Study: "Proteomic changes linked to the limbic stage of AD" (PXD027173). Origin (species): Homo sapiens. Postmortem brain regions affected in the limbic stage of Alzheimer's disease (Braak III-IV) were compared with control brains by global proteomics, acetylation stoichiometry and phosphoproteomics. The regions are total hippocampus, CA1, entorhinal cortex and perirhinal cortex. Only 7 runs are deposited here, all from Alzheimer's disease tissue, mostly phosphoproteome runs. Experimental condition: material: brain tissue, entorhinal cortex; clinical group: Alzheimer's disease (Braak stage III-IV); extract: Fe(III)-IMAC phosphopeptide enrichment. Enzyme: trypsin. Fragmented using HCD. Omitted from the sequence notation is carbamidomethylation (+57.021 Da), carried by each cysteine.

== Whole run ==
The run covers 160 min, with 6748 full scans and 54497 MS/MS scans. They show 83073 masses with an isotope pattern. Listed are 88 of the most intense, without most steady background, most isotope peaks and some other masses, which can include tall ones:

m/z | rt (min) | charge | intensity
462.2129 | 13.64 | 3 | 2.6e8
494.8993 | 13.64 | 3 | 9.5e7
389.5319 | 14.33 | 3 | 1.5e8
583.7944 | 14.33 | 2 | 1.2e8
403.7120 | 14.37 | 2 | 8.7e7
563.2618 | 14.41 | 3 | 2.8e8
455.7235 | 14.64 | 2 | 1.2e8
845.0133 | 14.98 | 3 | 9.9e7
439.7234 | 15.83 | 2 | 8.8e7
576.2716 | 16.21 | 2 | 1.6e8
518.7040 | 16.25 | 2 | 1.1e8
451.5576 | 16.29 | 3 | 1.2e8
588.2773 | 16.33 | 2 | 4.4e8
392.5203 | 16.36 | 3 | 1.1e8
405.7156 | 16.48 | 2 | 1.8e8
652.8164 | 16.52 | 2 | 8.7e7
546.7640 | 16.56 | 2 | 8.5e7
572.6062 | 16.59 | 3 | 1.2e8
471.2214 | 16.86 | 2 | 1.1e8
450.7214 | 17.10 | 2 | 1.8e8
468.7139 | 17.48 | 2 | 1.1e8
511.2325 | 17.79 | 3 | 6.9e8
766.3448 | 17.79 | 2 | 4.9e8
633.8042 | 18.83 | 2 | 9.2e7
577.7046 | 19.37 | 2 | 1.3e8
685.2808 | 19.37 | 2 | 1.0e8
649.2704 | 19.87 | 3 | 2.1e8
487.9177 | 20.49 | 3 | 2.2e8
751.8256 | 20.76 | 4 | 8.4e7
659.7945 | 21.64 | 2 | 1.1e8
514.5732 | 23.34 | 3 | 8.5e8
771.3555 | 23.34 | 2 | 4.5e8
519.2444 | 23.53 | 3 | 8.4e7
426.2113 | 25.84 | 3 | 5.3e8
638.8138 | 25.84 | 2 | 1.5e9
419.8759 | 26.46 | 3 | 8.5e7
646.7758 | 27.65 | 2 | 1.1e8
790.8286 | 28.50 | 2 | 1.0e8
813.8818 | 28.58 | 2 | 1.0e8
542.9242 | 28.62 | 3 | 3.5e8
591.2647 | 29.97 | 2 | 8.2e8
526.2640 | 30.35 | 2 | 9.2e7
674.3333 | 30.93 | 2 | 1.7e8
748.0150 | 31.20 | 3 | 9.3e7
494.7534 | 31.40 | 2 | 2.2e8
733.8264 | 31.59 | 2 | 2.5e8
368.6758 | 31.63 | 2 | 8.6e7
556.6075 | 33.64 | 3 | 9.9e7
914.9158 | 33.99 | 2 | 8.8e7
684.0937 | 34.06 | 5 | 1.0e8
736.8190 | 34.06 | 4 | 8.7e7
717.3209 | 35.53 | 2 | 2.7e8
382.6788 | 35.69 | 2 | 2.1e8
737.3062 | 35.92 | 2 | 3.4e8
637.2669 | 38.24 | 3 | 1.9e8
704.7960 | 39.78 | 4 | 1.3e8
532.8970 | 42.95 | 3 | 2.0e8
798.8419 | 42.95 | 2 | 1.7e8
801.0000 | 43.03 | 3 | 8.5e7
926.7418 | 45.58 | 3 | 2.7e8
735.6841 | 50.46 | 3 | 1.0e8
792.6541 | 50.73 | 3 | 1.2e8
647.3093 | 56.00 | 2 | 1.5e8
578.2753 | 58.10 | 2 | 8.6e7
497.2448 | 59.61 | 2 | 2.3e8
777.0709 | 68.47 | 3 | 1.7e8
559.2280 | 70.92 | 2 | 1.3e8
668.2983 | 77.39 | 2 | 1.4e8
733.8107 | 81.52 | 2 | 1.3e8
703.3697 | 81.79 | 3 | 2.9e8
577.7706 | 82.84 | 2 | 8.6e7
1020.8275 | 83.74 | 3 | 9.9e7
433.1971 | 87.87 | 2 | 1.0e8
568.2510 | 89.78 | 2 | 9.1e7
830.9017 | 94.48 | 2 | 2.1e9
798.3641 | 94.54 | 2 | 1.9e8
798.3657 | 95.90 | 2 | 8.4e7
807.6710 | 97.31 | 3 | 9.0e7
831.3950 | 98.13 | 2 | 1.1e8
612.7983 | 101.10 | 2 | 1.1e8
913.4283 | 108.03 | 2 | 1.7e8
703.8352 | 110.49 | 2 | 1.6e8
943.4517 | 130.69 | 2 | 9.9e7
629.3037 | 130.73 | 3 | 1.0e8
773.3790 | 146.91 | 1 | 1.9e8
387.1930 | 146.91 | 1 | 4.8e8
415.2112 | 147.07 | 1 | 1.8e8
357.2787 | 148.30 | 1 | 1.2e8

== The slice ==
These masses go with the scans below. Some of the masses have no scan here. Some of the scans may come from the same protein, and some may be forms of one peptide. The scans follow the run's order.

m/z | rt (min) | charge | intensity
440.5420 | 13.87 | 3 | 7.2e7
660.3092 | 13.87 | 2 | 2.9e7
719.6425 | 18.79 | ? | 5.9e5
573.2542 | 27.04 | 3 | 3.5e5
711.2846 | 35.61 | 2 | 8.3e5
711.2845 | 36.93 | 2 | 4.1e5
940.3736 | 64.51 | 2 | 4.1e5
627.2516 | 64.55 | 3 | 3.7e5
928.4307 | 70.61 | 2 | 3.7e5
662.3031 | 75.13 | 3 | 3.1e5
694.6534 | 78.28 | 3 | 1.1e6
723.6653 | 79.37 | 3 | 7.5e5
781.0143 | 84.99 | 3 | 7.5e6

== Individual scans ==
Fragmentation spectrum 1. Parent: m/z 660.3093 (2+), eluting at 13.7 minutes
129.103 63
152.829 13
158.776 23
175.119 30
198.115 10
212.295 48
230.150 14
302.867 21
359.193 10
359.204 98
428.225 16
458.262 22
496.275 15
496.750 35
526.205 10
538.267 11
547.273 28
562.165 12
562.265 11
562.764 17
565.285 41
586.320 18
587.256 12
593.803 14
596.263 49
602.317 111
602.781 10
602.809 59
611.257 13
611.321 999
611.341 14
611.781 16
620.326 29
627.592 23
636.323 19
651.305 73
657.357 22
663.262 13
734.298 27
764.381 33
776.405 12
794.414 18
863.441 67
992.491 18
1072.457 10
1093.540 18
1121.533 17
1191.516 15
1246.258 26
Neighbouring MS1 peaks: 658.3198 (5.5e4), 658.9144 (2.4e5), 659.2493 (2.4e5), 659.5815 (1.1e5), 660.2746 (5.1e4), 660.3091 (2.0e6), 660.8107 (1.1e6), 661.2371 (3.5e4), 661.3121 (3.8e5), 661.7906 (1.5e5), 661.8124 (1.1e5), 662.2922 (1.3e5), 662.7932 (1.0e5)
Candidate: KTEVQAHS(+79.97)PSR (0.99)
From: Microtubule-associated protein 2 (MAP2, P11137)
Fragment assignments:
129.103 63 none
152.829 13 none
158.776 23 none
175.119 30 y(1)
198.115 10 none
212.295 48 none
230.150 14 b(2)
302.867 21 none
359.193 10 b(3)
359.204 98 y(3)
428.225 16 y(4)-H3PO4
458.262 22 b(4)
496.275 15 none
496.750 35 y(9)-H3PO4(2+)
526.205 10 y(4)
538.267 11 none
547.273 28 y(10)-H3PO4(2+)
562.165 12 none
562.265 11 none
562.764 17 none
565.285 41 y(5)-H3PO4
586.320 18 b(5)
587.256 12 y(10)-H2O(2+)
593.803 14 none
596.263 49 y(10)(2+)
602.317 111 none
602.781 10 none
602.809 59 none
611.257 13 none
611.321 999 precursor-H3PO4(2+)
611.341 14 none
611.781 16 none
620.326 29 none
627.592 23 none
636.323 19 y(6)-H3PO4
651.305 73 precursor-H2O(2+)
657.357 22 b(6)
663.262 13 y(5)
734.298 27 y(6)
764.381 33 y(7)-H3PO4
776.405 12 b(7)-H2O
794.414 18 b(7)
863.441 67 b(8)-H3PO4
992.491 18 y(9)-H3PO4
1072.457 10 y(9)-H2O
1093.540 18 y(10)-H3PO4
1121.533 17 none
1191.516 15 y(10)
1246.258 26 none

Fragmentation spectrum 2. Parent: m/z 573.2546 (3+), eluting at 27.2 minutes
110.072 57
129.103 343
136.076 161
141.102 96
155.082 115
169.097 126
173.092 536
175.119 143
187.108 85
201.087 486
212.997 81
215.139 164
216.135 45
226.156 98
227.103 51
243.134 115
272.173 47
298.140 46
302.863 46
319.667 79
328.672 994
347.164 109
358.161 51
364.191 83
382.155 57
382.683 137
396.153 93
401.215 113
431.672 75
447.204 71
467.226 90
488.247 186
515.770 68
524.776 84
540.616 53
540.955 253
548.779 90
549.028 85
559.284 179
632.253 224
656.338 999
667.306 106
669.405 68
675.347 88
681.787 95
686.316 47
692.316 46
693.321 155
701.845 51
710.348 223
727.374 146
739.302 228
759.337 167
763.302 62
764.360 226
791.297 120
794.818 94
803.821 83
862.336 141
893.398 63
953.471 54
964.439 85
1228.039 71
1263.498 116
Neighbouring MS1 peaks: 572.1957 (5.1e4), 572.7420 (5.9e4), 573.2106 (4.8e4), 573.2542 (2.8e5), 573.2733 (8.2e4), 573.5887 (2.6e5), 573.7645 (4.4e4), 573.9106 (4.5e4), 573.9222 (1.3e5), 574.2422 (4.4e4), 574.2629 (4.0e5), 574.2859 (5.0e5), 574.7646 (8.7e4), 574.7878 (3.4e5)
Candidate: AEPKDGS(+79.97)PEAPASPER (0.99)
From: Microtubule-associated protein 2 (MAP2, P11137)
Fragment assignments:
110.072 57 none
129.103 343 none
136.076 161 none
141.102 96 int(AP-CO)
155.082 115 none
169.097 126 int(AP)
173.092 536 a(2)
175.119 143 y(1)
187.108 85 none
201.087 486 b(2)
212.997 81 none
215.139 164 none
216.135 45 none
226.156 98 int(PK)
227.103 51 int(EP)
243.134 115 none
272.173 47 none
298.140 46 b(3)
302.863 46 none
319.667 79 y(6)-H2O(2+)
328.672 994 y(6)(2+)
347.164 109 none
358.161 51 none
364.191 83 y(7)(2+)
382.155 57 none
382.683 137 b(8)-H3PO4(2+)
396.153 93 none
401.215 113 y(3)
431.672 75 b(8)(2+)
447.204 71 b(9)-H3PO4(2+)
467.226 90 none
488.247 186 y(4)
515.770 68 none
524.776 84 none
540.616 53 none
540.955 253 none
548.779 90 none
549.028 85 none
559.284 179 y(5)
632.253 224 none
656.338 999 y(6)
667.306 106 b(7)-H3PO4
669.405 68 none
675.347 88 none
681.787 95 none
686.316 47 none
692.316 46 none
693.321 155 none
701.845 51 none
710.348 223 y(7)-NH3
727.374 146 y(7)
739.302 228 none
759.337 167 y(14)(2+)
763.302 62 none
764.360 226 b(8)-H3PO4
791.297 120 none
794.818 94 none
803.821 83 none
862.336 141 b(8)
893.398 63 b(9)-H3PO4
953.471 54 y(9)
964.439 85 b(10)-H3PO4
1228.039 71 none
1263.498 116 none

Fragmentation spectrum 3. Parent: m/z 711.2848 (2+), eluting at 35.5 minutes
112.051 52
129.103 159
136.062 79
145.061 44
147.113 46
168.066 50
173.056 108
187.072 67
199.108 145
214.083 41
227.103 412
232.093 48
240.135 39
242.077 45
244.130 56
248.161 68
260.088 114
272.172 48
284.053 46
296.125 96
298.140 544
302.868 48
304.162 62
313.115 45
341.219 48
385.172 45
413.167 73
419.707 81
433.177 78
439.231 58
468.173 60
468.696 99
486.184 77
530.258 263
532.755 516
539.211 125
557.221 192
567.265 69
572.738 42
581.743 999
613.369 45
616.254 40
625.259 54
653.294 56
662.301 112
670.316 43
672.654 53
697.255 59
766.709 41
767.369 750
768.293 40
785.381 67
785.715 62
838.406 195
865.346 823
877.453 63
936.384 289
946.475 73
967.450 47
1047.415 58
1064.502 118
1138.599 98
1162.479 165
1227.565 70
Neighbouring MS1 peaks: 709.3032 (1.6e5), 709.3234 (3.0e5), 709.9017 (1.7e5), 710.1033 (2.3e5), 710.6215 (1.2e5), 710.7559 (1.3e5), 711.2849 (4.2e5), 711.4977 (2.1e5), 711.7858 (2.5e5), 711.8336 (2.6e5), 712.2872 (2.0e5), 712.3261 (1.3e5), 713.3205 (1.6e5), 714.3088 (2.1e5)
Candidate: DGSPEAPAS(+79.97)PERE (0.99)
From: Microtubule-associated protein 2 (MAP2, P11137)
Fragment assignments:
112.051 52 none
129.103 159 none
136.062 79 none
145.061 44 a(2)
147.113 46 none
168.066 50 none
173.056 108 b(2)
187.072 67 none
199.108 145 int(PE-CO)
214.083 41 none
227.103 412 int(PE)
232.093 48 a(3)
240.135 39 int(APA)
242.077 45 b(3)-H2O
244.130 56 none
248.161 68 none
260.088 114 b(3)
272.172 48 none
284.053 46 none
296.125 96 none
298.140 544 int(PEA)
302.868 48 none
304.162 62 y(2)
313.115 45 none
341.219 48 none
385.172 45 int(SPEA)
413.167 73 none
419.707 81 y(8)-H3PO4(2+)
433.177 78 y(7)(2+)
439.231 58 none
468.173 60 b(5)-H2O
468.696 99 y(8)(2+)
486.184 77 b(5)
530.258 263 y(4)
532.755 516 y(10)-H3PO4(2+)
539.211 125 b(6)-H2O
557.221 192 b(6)
567.265 69 none
572.738 42 y(10)-H2O(2+)
581.743 999 y(10)(2+)
613.369 45 none
616.254 40 y(11)-H2O(2+)
625.259 54 y(11)(2+)
653.294 56 none
662.301 112 precursor-H3PO4(2+)
670.316 43 y(6)-H3PO4
672.654 53 none
697.255 59 y(5)
766.709 41 none
767.369 750 y(7)-H3PO4
768.293 40 y(6)
785.381 67 none
785.715 62 none
838.406 195 y(8)-H3PO4
865.346 823 y(7)
877.453 63 none
936.384 289 y(8)
946.475 73 none
967.450 47 y(9)-H3PO4
1047.415 58 y(9)-H2O
1064.502 118 y(10)-H3PO4
1138.599 98 none
1162.479 165 y(10)
1227.565 70 none

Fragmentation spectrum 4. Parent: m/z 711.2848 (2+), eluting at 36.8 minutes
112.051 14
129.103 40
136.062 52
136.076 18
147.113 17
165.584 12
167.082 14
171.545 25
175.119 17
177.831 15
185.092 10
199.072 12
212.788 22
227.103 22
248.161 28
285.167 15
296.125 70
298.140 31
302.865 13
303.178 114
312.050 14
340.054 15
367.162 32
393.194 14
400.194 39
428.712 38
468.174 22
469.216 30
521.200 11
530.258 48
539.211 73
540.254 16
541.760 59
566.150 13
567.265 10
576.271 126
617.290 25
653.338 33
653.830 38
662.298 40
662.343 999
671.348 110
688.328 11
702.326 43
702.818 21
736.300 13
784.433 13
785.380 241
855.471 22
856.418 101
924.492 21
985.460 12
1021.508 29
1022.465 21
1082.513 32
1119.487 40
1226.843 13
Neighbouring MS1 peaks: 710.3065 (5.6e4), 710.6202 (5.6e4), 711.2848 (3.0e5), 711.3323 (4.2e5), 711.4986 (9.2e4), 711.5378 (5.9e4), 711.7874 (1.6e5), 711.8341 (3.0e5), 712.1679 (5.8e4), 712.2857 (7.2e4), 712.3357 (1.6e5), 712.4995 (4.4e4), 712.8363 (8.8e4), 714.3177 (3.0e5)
Candidate: DGS(+79.97)PEAPASPERE (0.99)
From: Microtubule-associated protein 2 (MAP2, P11137)
Fragment assignments:
112.051 14 none
129.103 40 none
136.062 52 none
136.076 18 none
147.113 17 none
165.584 12 none
167.082 14 none
171.545 25 none
175.119 17 none
177.831 15 none
185.092 10 none
199.072 12 none
212.788 22 none
227.103 22 none
248.161 28 none
285.167 15 none
296.125 70 none
298.140 31 int(PEA)
302.865 13 none
303.178 114 none
312.050 14 none
340.054 15 b(3)
367.162 32 none
393.194 14 y(7)(2+)
400.194 39 none
428.712 38 y(8)(2+)
468.174 22 b(5)-H3PO4
469.216 30 none
521.200 11 none
530.258 48 y(4)
539.211 73 b(6)-H3PO4
540.254 16 none
541.760 59 y(10)(2+)
566.150 13 b(5)
567.265 10 none
576.271 126 y(11)-H3PO4(2+)
617.290 25 y(5)
653.338 33 none
653.830 38 none
662.298 40 precursor-H3PO4(2+)
662.343 999 none
671.348 110 none
688.328 11 y(6)
702.326 43 none
702.818 21 none
736.300 13 none
784.433 13 none
785.380 241 y(7)
855.471 22 none
856.418 101 y(8)
924.492 21 none
985.460 12 y(9)
1021.508 29 none
1022.465 21 none
1082.513 32 y(10)
1119.487 40 none
1226.843 13 none

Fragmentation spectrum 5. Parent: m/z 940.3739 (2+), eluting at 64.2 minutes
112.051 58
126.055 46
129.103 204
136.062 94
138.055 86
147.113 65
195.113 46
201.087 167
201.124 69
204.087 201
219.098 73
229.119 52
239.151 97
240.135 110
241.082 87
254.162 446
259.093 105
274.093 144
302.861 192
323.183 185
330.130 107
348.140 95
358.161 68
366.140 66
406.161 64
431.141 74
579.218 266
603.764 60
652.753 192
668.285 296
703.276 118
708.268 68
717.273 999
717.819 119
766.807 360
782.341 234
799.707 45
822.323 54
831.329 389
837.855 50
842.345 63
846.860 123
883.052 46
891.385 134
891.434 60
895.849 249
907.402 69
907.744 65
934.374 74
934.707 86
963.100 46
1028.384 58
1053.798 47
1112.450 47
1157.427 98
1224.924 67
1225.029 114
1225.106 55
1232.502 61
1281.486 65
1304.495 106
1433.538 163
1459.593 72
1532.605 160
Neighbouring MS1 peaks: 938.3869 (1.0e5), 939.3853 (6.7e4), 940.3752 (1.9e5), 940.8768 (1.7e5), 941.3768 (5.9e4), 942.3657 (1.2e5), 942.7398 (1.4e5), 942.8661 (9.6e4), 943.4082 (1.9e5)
Candidate: RPS(+79.97)PHDEEEFEVEEA (0.99)
From: Microtubule-associated protein 2 (MAP2, P11137)
Fragment assignments:
112.051 58 none
126.055 46 none
129.103 204 none
136.062 94 none
138.055 86 none
147.113 65 none
195.113 46 none
201.087 167 y(2)-H2O
201.124 69 int(EV-CO)
204.087 201 none
219.098 73 y(2)
229.119 52 int(EV)
239.151 97 none
240.135 110 none
241.082 87 int(EE-H2O)
254.162 446 b(2)
259.093 105 int(EE)
274.093 144 none
302.861 192 none
323.183 185 b(3)-H3PO4
330.130 107 y(3)-H2O
348.140 95 y(3)
358.161 68 int(EVE)
366.140 66 none
406.161 64 int(EEF)
431.141 74 none
579.218 266 b(9)(2+)
603.764 60 b(10)-H3PO4(2+)
652.753 192 b(10)(2+)
668.285 296 b(11)-H3PO4(2+)
703.276 118 none
708.268 68 b(11)-H2O(2+)
717.273 999 b(11)(2+)
717.819 119 b(12)-H3PO4(2+)
766.807 360 b(12)(2+)
782.341 234 b(13)-H3PO4(2+)
799.707 45 none
822.323 54 b(13)-H2O(2+)
831.329 389 b(13)(2+)
837.855 50 none
842.345 63 none
846.860 123 b(14)-H3PO4(2+)
883.052 46 none
891.385 134 precursor-H3PO4(2+)
891.434 60 none
895.849 249 b(14)(2+)
907.402 69 none
907.744 65 none
934.374 74 none
934.707 86 none
963.100 46 none
1028.384 58 b(8)
1053.798 47 none
1112.450 47 none
1157.427 98 b(9)
1224.924 67 none
1225.029 114 none
1225.106 55 none
1232.502 61 none
1281.486 65 none
1304.495 106 b(10)
1433.538 163 b(11)
1459.593 72 y(12)
1532.605 160 b(12)

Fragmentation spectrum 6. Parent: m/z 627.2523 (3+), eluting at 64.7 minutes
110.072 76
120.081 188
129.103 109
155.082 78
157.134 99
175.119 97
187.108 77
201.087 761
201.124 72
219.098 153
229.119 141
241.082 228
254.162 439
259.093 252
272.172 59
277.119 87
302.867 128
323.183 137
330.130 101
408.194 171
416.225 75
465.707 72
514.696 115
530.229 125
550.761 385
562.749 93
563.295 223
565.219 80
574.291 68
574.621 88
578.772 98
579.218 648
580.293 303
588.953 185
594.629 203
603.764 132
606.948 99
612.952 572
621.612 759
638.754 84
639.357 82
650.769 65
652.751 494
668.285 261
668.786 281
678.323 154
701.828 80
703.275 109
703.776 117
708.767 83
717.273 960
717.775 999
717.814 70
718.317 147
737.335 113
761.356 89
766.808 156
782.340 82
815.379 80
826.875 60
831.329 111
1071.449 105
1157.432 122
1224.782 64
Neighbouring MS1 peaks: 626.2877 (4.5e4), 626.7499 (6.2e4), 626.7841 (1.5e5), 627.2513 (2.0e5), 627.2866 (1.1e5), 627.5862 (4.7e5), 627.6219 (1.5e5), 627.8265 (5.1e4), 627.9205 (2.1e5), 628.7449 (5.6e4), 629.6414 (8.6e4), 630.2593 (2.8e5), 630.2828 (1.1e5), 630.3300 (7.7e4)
The same neutral mass as scan 5, in a different charge state and at about the same time. Shared peaks include that scan's b(2), b(9), b(9)(2+), b(10)(2+), b(11)(2+), b(12)(2+), b(13)(2+) and y(2).
Candidate: RPS(+79.97)PHDEEEFEVEEA (0.99)
From: Microtubule-associated protein 2 (MAP2, P11137)
Fragment assignments:
110.072 76 H immonium
120.081 188 F immonium
129.103 109 none
155.082 78 none
157.134 99 none
175.119 97 none
187.108 77 none
201.087 761 y(2)-H2O
201.124 72 int(EV-CO)
219.098 153 y(2)
229.119 141 int(EV)
241.082 228 int(EE-H2O)
254.162 439 b(2)
259.093 252 int(EE)
272.172 59 none
277.119 87 int(EF)
302.867 128 none
323.183 137 b(3)-H3PO4
330.130 101 y(3)-H2O
408.194 171 none
416.225 75 none
465.707 72 b(8)-H3PO4(2+)
514.696 115 b(8)(2+)
530.229 125 b(9)-H3PO4(2+)
550.761 385 none
562.749 93 none
563.295 223 none
565.219 80 none
574.291 68 none
574.621 88 none
578.772 98 none
579.218 648 b(9)(2+)
580.293 303 none
588.953 185 none
594.629 203 none
603.764 132 b(10)-H3PO4(2+)
606.948 99 none
612.952 572 none
621.612 759 none
638.754 84 none
639.357 82 none
650.769 65 none
652.751 494 b(10)(2+)
668.285 261 b(11)-H3PO4(2+)
668.786 281 b(11)-H3PO4(2+) isotope
678.323 154 none
701.828 80 none
703.275 109 none
703.776 117 none
708.767 83 none
717.273 960 b(11)(2+)
717.775 999 b(11)(2+) isotope
717.814 70 b(12)-H3PO4(2+)
718.317 147 none
737.335 113 none
761.356 89 none
766.808 156 b(12)(2+)
782.340 82 b(13)-H3PO4(2+)
815.379 80 none
826.875 60 none
831.329 111 b(13)(2+)
1071.449 105 none
1157.432 122 b(9)
1224.782 64 none

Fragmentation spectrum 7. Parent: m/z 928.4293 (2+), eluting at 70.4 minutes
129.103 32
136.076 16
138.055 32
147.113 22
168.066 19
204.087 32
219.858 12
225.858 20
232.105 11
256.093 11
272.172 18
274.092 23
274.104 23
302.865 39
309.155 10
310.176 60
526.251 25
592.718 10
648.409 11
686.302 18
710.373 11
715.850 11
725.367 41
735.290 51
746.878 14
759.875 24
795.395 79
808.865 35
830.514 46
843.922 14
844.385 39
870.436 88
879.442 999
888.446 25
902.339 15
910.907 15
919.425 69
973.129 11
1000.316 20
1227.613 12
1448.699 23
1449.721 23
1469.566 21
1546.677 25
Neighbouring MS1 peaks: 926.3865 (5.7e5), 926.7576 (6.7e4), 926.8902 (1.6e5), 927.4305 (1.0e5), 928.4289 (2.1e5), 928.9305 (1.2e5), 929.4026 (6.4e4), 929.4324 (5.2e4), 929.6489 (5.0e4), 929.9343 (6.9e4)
Candidate: APAS(+79.97)PEREEVALSEYK (0.99)
From: Microtubule-associated protein 2 (MAP2, P11137)
Fragment assignments:
129.103 32 y(1)-H2O
136.076 16 Y immonium
138.055 32 none
147.113 22 y(1)
168.066 19 none
204.087 32 none
219.858 12 none
225.858 20 none
232.105 11 none
256.093 11 none
272.172 18 none
274.092 23 none
274.104 23 none
302.865 39 none
309.155 10 b(4)-H3PO4
310.176 60 y(2)
526.251 25 y(4)
592.718 10 none
648.409 11 none
686.302 18 none
710.373 11 y(6)
715.850 11 none
725.367 41 y(12)(2+)
735.290 51 none
746.878 14 none
759.875 24 y(13)-H3PO4(2+)
795.395 79 y(14)-H3PO4(2+)
808.865 35 y(13)(2+)
830.514 46 none
843.922 14 y(15)-H3PO4(2+)
844.385 39 y(14)(2+)
870.436 88 none
879.442 999 precursor-H3PO4(2+)
888.446 25 none
902.339 15 none
910.907 15 none
919.425 69 precursor-H2O(2+)
973.129 11 none
1000.316 20 none
1227.613 12 none
1448.699 23 b(14)-H3PO4
1449.721 23 y(12)
1469.566 21 none
1546.677 25 b(14)

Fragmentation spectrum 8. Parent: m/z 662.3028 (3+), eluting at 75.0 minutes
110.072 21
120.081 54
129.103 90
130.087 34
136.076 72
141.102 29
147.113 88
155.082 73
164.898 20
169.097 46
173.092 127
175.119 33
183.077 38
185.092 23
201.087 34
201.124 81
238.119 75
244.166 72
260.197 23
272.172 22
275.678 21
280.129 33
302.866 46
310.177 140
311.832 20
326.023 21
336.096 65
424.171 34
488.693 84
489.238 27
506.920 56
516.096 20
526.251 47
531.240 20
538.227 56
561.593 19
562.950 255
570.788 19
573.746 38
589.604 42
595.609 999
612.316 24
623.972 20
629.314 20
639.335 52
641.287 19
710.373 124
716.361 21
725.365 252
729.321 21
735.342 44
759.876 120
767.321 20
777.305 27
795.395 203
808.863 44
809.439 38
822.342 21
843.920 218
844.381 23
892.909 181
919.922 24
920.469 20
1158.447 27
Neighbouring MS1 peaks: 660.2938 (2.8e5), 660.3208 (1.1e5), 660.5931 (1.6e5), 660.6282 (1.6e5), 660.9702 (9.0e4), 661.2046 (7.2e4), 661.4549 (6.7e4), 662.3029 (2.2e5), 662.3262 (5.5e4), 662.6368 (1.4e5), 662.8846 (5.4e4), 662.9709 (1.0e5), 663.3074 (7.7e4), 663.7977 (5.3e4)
Compared with scan 7, the neutral mass is about 129.04 Da heavier. The peaks in common include scan 7's y(1), y(2), y(4), y(6), y(12)(2+), y(13)(2+) and y(14)(2+).
Candidate: EAPAS(+79.97)PEREEVALSEYK (0.99)
From: Microtubule-associated protein 2 (MAP2, P11137)
Fragment assignments:
110.072 21 none
120.081 54 none
129.103 90 y(1)-H2O
130.087 34 y(1)-NH3
136.076 72 Y immonium
141.102 29 int(AP-CO)
147.113 88 y(1)
155.082 73 none
164.898 20 none
169.097 46 int(AP)
173.092 127 a(2)
175.119 33 none
183.077 38 b(2)-H2O
185.092 23 none
201.087 34 b(2)
201.124 81 int(LS)
238.119 75 none
244.166 72 none
260.197 23 none
272.172 22 none
275.678 21 none
280.129 33 b(3)-H2O
302.866 46 none
310.177 140 y(2)
311.832 20 none
326.023 21 none
336.096 65 int(PAS(+79.97))
424.171 34 none
488.693 84 none
489.238 27 none
506.920 56 none
516.096 20 none
526.251 47 y(4)
531.240 20 none
538.227 56 none
561.593 19 none
562.950 255 none
570.788 19 none
573.746 38 none
589.604 42 none
595.609 999 y(15)(3+)
612.316 24 y(10)(2+)
623.972 20 none
629.314 20 none
639.335 52 y(5)
641.287 19 int(PEREE)
710.373 124 y(6)
716.361 21 y(12)-H2O(2+)
725.365 252 y(12)(2+)
729.321 21 none
735.342 44 none
759.876 120 y(13)-H3PO4(2+)
767.321 20 none
777.305 27 none
795.395 203 y(14)-H3PO4(2+)
808.863 44 y(13)(2+)
809.439 38 y(7)
822.342 21 none
843.920 218 y(15)-H3PO4(2+)
844.381 23 y(14)(2+)
892.909 181 y(15)(2+)
919.922 24 y(16)-NH3(2+)
920.469 20 y(8)-H2O
1158.447 27 b(10)-H2O

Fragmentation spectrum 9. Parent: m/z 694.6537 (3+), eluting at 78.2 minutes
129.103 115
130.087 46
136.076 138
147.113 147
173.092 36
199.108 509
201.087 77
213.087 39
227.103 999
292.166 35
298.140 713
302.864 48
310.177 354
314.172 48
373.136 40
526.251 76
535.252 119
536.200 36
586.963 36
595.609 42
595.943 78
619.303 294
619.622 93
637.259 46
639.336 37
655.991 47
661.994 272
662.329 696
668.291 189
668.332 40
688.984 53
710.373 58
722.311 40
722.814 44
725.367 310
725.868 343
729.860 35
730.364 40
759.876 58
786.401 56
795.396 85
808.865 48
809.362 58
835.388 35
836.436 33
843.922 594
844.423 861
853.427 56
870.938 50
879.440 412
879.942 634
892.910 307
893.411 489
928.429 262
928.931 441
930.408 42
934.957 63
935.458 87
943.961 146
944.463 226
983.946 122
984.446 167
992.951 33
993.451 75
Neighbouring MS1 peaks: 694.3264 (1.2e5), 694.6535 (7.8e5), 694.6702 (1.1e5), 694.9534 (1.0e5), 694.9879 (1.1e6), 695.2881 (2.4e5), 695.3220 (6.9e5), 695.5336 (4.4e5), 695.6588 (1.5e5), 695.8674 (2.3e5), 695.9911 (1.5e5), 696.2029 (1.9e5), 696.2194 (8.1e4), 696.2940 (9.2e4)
Compared with scan 8, the neutral mass is about 97.05 Da heavier. The peaks in common include scan 8's y(2), y(4), y(5), y(6), y(12)(2+), y(13)(2+), y(15)(2+) and y(15)(3+). Moved by the same mass: that scan's b(2) to 298.140 (b(3) here).
Candidate: PEAPAS(+79.97)PEREEVALSEYK (0.99)
From: Microtubule-associated protein 2 (MAP2, P11137)
Fragment assignments:
129.103 115 y(1)-H2O
130.087 46 y(1)-NH3
136.076 138 Y immonium
147.113 147 y(1)
173.092 36 int(EA-CO)
199.108 509 a(2)
201.087 77 int(EA)
213.087 39 none
227.103 999 b(2)
292.166 35 y(2)-H2O
298.140 713 b(3)
302.864 48 none
310.177 354 y(2)
314.172 48 none
373.136 40 none
526.251 76 y(4)
535.252 119 b(6)-H3PO4
536.200 36 none
586.963 36 none
595.609 42 y(15)(3+)
595.943 78 y(15)(3+) isotope
619.303 294 none
619.622 93 none
637.259 46 b(11)(2+)
639.336 37 y(5)
655.991 47 none
661.994 272 precursor-H3PO4(3+)
662.329 696 none
668.291 189 none
668.332 40 y(11)-NH3(2+)
688.984 53 precursor-NH3(3+)
710.373 58 y(6)
722.311 40 b(13)(2+)
722.814 44 b(13)(2+) isotope
725.367 310 y(12)(2+)
725.868 343 y(12)(2+) isotope
729.860 35 b(14)-H3PO4(2+)
730.364 40 b(14)-H3PO4(2+) isotope
759.876 58 y(13)-H3PO4(2+)
786.401 56 none
795.396 85 y(14)-H3PO4(2+)
808.865 48 y(13)(2+)
809.362 58 y(13)(2+) isotope
835.388 35 none
836.436 33 none
843.922 594 y(15)-H3PO4(2+)
844.423 861 y(15)-H3PO4(2+) isotope
853.427 56 none
870.938 50 none
879.440 412 y(16)-H3PO4(2+)
879.942 634 y(16)-H3PO4(2+) isotope
892.910 307 y(15)(2+)
893.411 489 y(15)(2+) isotope
928.429 262 y(16)(2+)
928.931 441 y(16)(2+) isotope
930.408 42 none
934.957 63 none
935.458 87 none
943.961 146 y(17)-H3PO4(2+)
944.463 226 y(17)-H3PO4(2+) isotope
983.946 122 y(17)-H2O(2+)
984.446 167 y(17)-NH3(2+)
992.951 33 y(17)(2+)
993.451 75 y(17)(2+) isotope

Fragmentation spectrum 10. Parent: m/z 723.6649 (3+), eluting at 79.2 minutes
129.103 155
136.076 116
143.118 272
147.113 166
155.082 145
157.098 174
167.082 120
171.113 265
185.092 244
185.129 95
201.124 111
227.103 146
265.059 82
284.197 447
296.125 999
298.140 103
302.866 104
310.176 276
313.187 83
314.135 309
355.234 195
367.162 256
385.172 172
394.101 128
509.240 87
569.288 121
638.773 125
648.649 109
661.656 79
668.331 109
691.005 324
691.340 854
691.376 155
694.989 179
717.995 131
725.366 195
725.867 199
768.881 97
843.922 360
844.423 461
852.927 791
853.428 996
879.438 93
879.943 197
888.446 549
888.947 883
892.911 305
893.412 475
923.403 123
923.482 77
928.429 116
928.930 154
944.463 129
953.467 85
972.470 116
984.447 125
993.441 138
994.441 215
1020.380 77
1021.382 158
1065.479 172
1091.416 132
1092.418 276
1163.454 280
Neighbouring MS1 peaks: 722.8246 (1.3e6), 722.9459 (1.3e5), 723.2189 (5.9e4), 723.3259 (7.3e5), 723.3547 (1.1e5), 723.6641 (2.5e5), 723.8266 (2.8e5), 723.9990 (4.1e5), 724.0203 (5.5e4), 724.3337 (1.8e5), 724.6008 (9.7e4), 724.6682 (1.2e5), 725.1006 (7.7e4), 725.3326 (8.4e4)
Relative to scan 9, the neutral mass is about 87.03 Da heavier. The peaks in common include scan 9's y(1), y(2), y(12)(2+), y(15)(2+) and y(16)(2+). Moved by the same mass: scan 9's b(2) to 314.135 (b(3) here), b(3) to 385.172 (b(4) here).
Candidate: SPEAPAS(+79.97)PEREEVALSEYK (0.75); S(+79.97)PEAPASPEREEVALSEYK (0.10)
From: Microtubule-associated protein 2 (MAP2, P11137)
Fragment assignments (top candidate):
129.103 155 y(1)-H2O
136.076 116 Y immonium
143.118 272 none
147.113 166 y(1)
155.082 145 none
157.098 174 a(2)
167.082 120 b(2)-H2O
171.113 265 none
185.092 244 b(2)
185.129 95 none
201.124 111 none
227.103 146 none
265.059 82 none
284.197 447 int(VAL)
296.125 999 b(3)-H2O
298.140 103 int(PEA)
302.866 104 none
310.176 276 y(2)
313.187 83 none
314.135 309 b(3)
355.234 195 none
367.162 256 b(4)-H2O
385.172 172 b(4)
394.101 128 int(S(+79.97)PE)
509.240 87 none
569.288 121 none
638.773 125 none
648.649 109 none
661.656 79 none
668.331 109 y(11)-NH3(2+)
691.005 324 precursor-H3PO4(3+)
691.340 854 none
691.376 155 none
694.989 179 none
717.995 131 precursor-NH3(3+)
725.366 195 y(12)(2+)
725.867 199 y(12)(2+) isotope
768.881 97 none
843.922 360 y(15)-H3PO4(2+)
844.423 461 y(15)-H3PO4(2+) isotope
852.927 791 none
853.428 996 none
879.438 93 y(16)-H3PO4(2+)
879.943 197 none
888.446 549 none
888.947 883 none
892.911 305 y(15)(2+)
893.412 475 y(15)(2+) isotope
923.403 123 none
923.482 77 none
928.429 116 y(16)(2+)
928.930 154 y(16)(2+) isotope
944.463 129 none
953.467 85 none
972.470 116 none
984.447 125 none
993.441 138 none
994.441 215 none
1020.380 77 none
1021.382 158 none
1065.479 172 none
1091.416 132 none
1092.418 276 none
1163.454 280 none

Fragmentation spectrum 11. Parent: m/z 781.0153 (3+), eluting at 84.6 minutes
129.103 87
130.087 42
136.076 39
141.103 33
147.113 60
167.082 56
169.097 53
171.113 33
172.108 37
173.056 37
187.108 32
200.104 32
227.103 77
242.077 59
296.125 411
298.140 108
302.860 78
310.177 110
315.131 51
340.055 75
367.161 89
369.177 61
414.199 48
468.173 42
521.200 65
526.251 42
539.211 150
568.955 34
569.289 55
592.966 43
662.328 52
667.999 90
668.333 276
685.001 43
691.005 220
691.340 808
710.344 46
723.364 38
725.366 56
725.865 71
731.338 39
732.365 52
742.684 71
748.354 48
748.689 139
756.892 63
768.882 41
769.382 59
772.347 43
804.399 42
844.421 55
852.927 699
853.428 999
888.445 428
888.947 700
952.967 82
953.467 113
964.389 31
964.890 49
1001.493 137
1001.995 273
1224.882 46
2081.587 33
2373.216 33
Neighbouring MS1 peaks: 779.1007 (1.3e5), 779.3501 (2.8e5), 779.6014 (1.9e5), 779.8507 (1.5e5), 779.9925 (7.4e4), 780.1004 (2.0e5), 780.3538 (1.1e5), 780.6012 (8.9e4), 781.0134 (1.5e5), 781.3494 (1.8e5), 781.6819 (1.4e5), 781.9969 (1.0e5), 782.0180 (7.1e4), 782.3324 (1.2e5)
Relative to scan 9, this peptide measures about 259.08 Da heavier. The peaks in common include that scan's y(1), y(2), y(4) and y(12)(2+).
Candidate: DGS(+79.97)PEAPASPEREEVALSEYK (0.99)
From: Microtubule-associated protein 2 (MAP2, P11137)
Fragment assignments:
129.103 87 y(1)-H2O
130.087 42 y(1)-NH3
136.076 39 Y immonium
141.103 33 none
147.113 60 y(1)
167.082 56 none
169.097 53 none
171.113 33 none
172.108 37 none
173.056 37 b(2)
187.108 32 none
200.104 32 none
227.103 77 none
242.077 59 b(3)-H3PO4
296.125 411 none
298.140 108 int(PEA)
302.860 78 none
310.177 110 y(2)
315.131 51 none
340.055 75 b(3)
367.161 89 none
369.177 61 int(EAPA)
414.199 48 none
468.173 42 b(5)-H3PO4
521.200 65 none
526.251 42 y(4)
539.211 150 b(6)-H3PO4
568.955 34 none
569.289 55 none
592.966 43 none
662.328 52 none
667.999 90 y(18)(3+)
668.333 276 y(11)-NH3(2+)
685.001 43 none
691.005 220 none
691.340 808 none
710.344 46 none
723.364 38 none
725.366 56 y(12)(2+)
725.865 71 y(12)(2+) isotope
731.338 39 none
732.365 52 none
742.684 71 none
748.354 48 precursor-H3PO4(3+)
748.689 139 none
756.892 63 none
768.882 41 y(13)(2+)
769.382 59 y(13)(2+) isotope
772.347 43 none
804.399 42 y(14)(2+)
844.421 55 y(15)-NH3(2+)
852.927 699 y(15)(2+)
853.428 999 y(15)(2+) isotope
888.445 428 y(16)(2+)
888.947 700 y(16)(2+) isotope
952.967 82 y(17)(2+)
953.467 113 y(17)(2+) isotope
964.389 31 none
964.890 49 none
1001.493 137 y(18)(2+)
1001.995 273 y(18)(2+) isotope
1224.882 46 none
2081.587 33 none
2373.216 33 none

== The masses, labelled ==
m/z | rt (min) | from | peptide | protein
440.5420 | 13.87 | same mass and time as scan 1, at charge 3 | KTEVQAHS(+79.97)PSR | MAP2
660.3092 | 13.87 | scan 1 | KTEVQAHS(+79.97)PSR | MAP2
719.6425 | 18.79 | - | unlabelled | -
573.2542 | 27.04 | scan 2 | AEPKDGS(+79.97)PEAPASPER | MAP2
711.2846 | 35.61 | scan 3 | DGSPEAPAS(+79.97)PERE | MAP2
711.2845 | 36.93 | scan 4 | DGS(+79.97)PEAPASPERE | MAP2
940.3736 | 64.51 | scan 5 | RPS(+79.97)PHDEEEFEVEEA | MAP2
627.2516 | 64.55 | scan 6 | RPS(+79.97)PHDEEEFEVEEA | MAP2
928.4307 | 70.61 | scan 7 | APAS(+79.97)PEREEVALSEYK | MAP2
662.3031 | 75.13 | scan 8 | EAPAS(+79.97)PEREEVALSEYK | MAP2
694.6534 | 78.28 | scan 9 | PEAPAS(+79.97)PEREEVALSEYK | MAP2
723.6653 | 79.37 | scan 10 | SPEAPAS(+79.97)PEREEVALSEYK (site uncertain) | MAP2
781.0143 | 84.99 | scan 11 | DGS(+79.97)PEAPASPEREEVALSEYK | MAP2

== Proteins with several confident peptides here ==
- Scans 1, 2, 3, 4, 5, 6, 7, 8, 9, 10 and 11: 9 peptides of Microtubule-associated protein 2 (MAP2, P11137). These scans cover residues 1322-1336, 1341-1365 and 1473-1483 of its 1827 residues.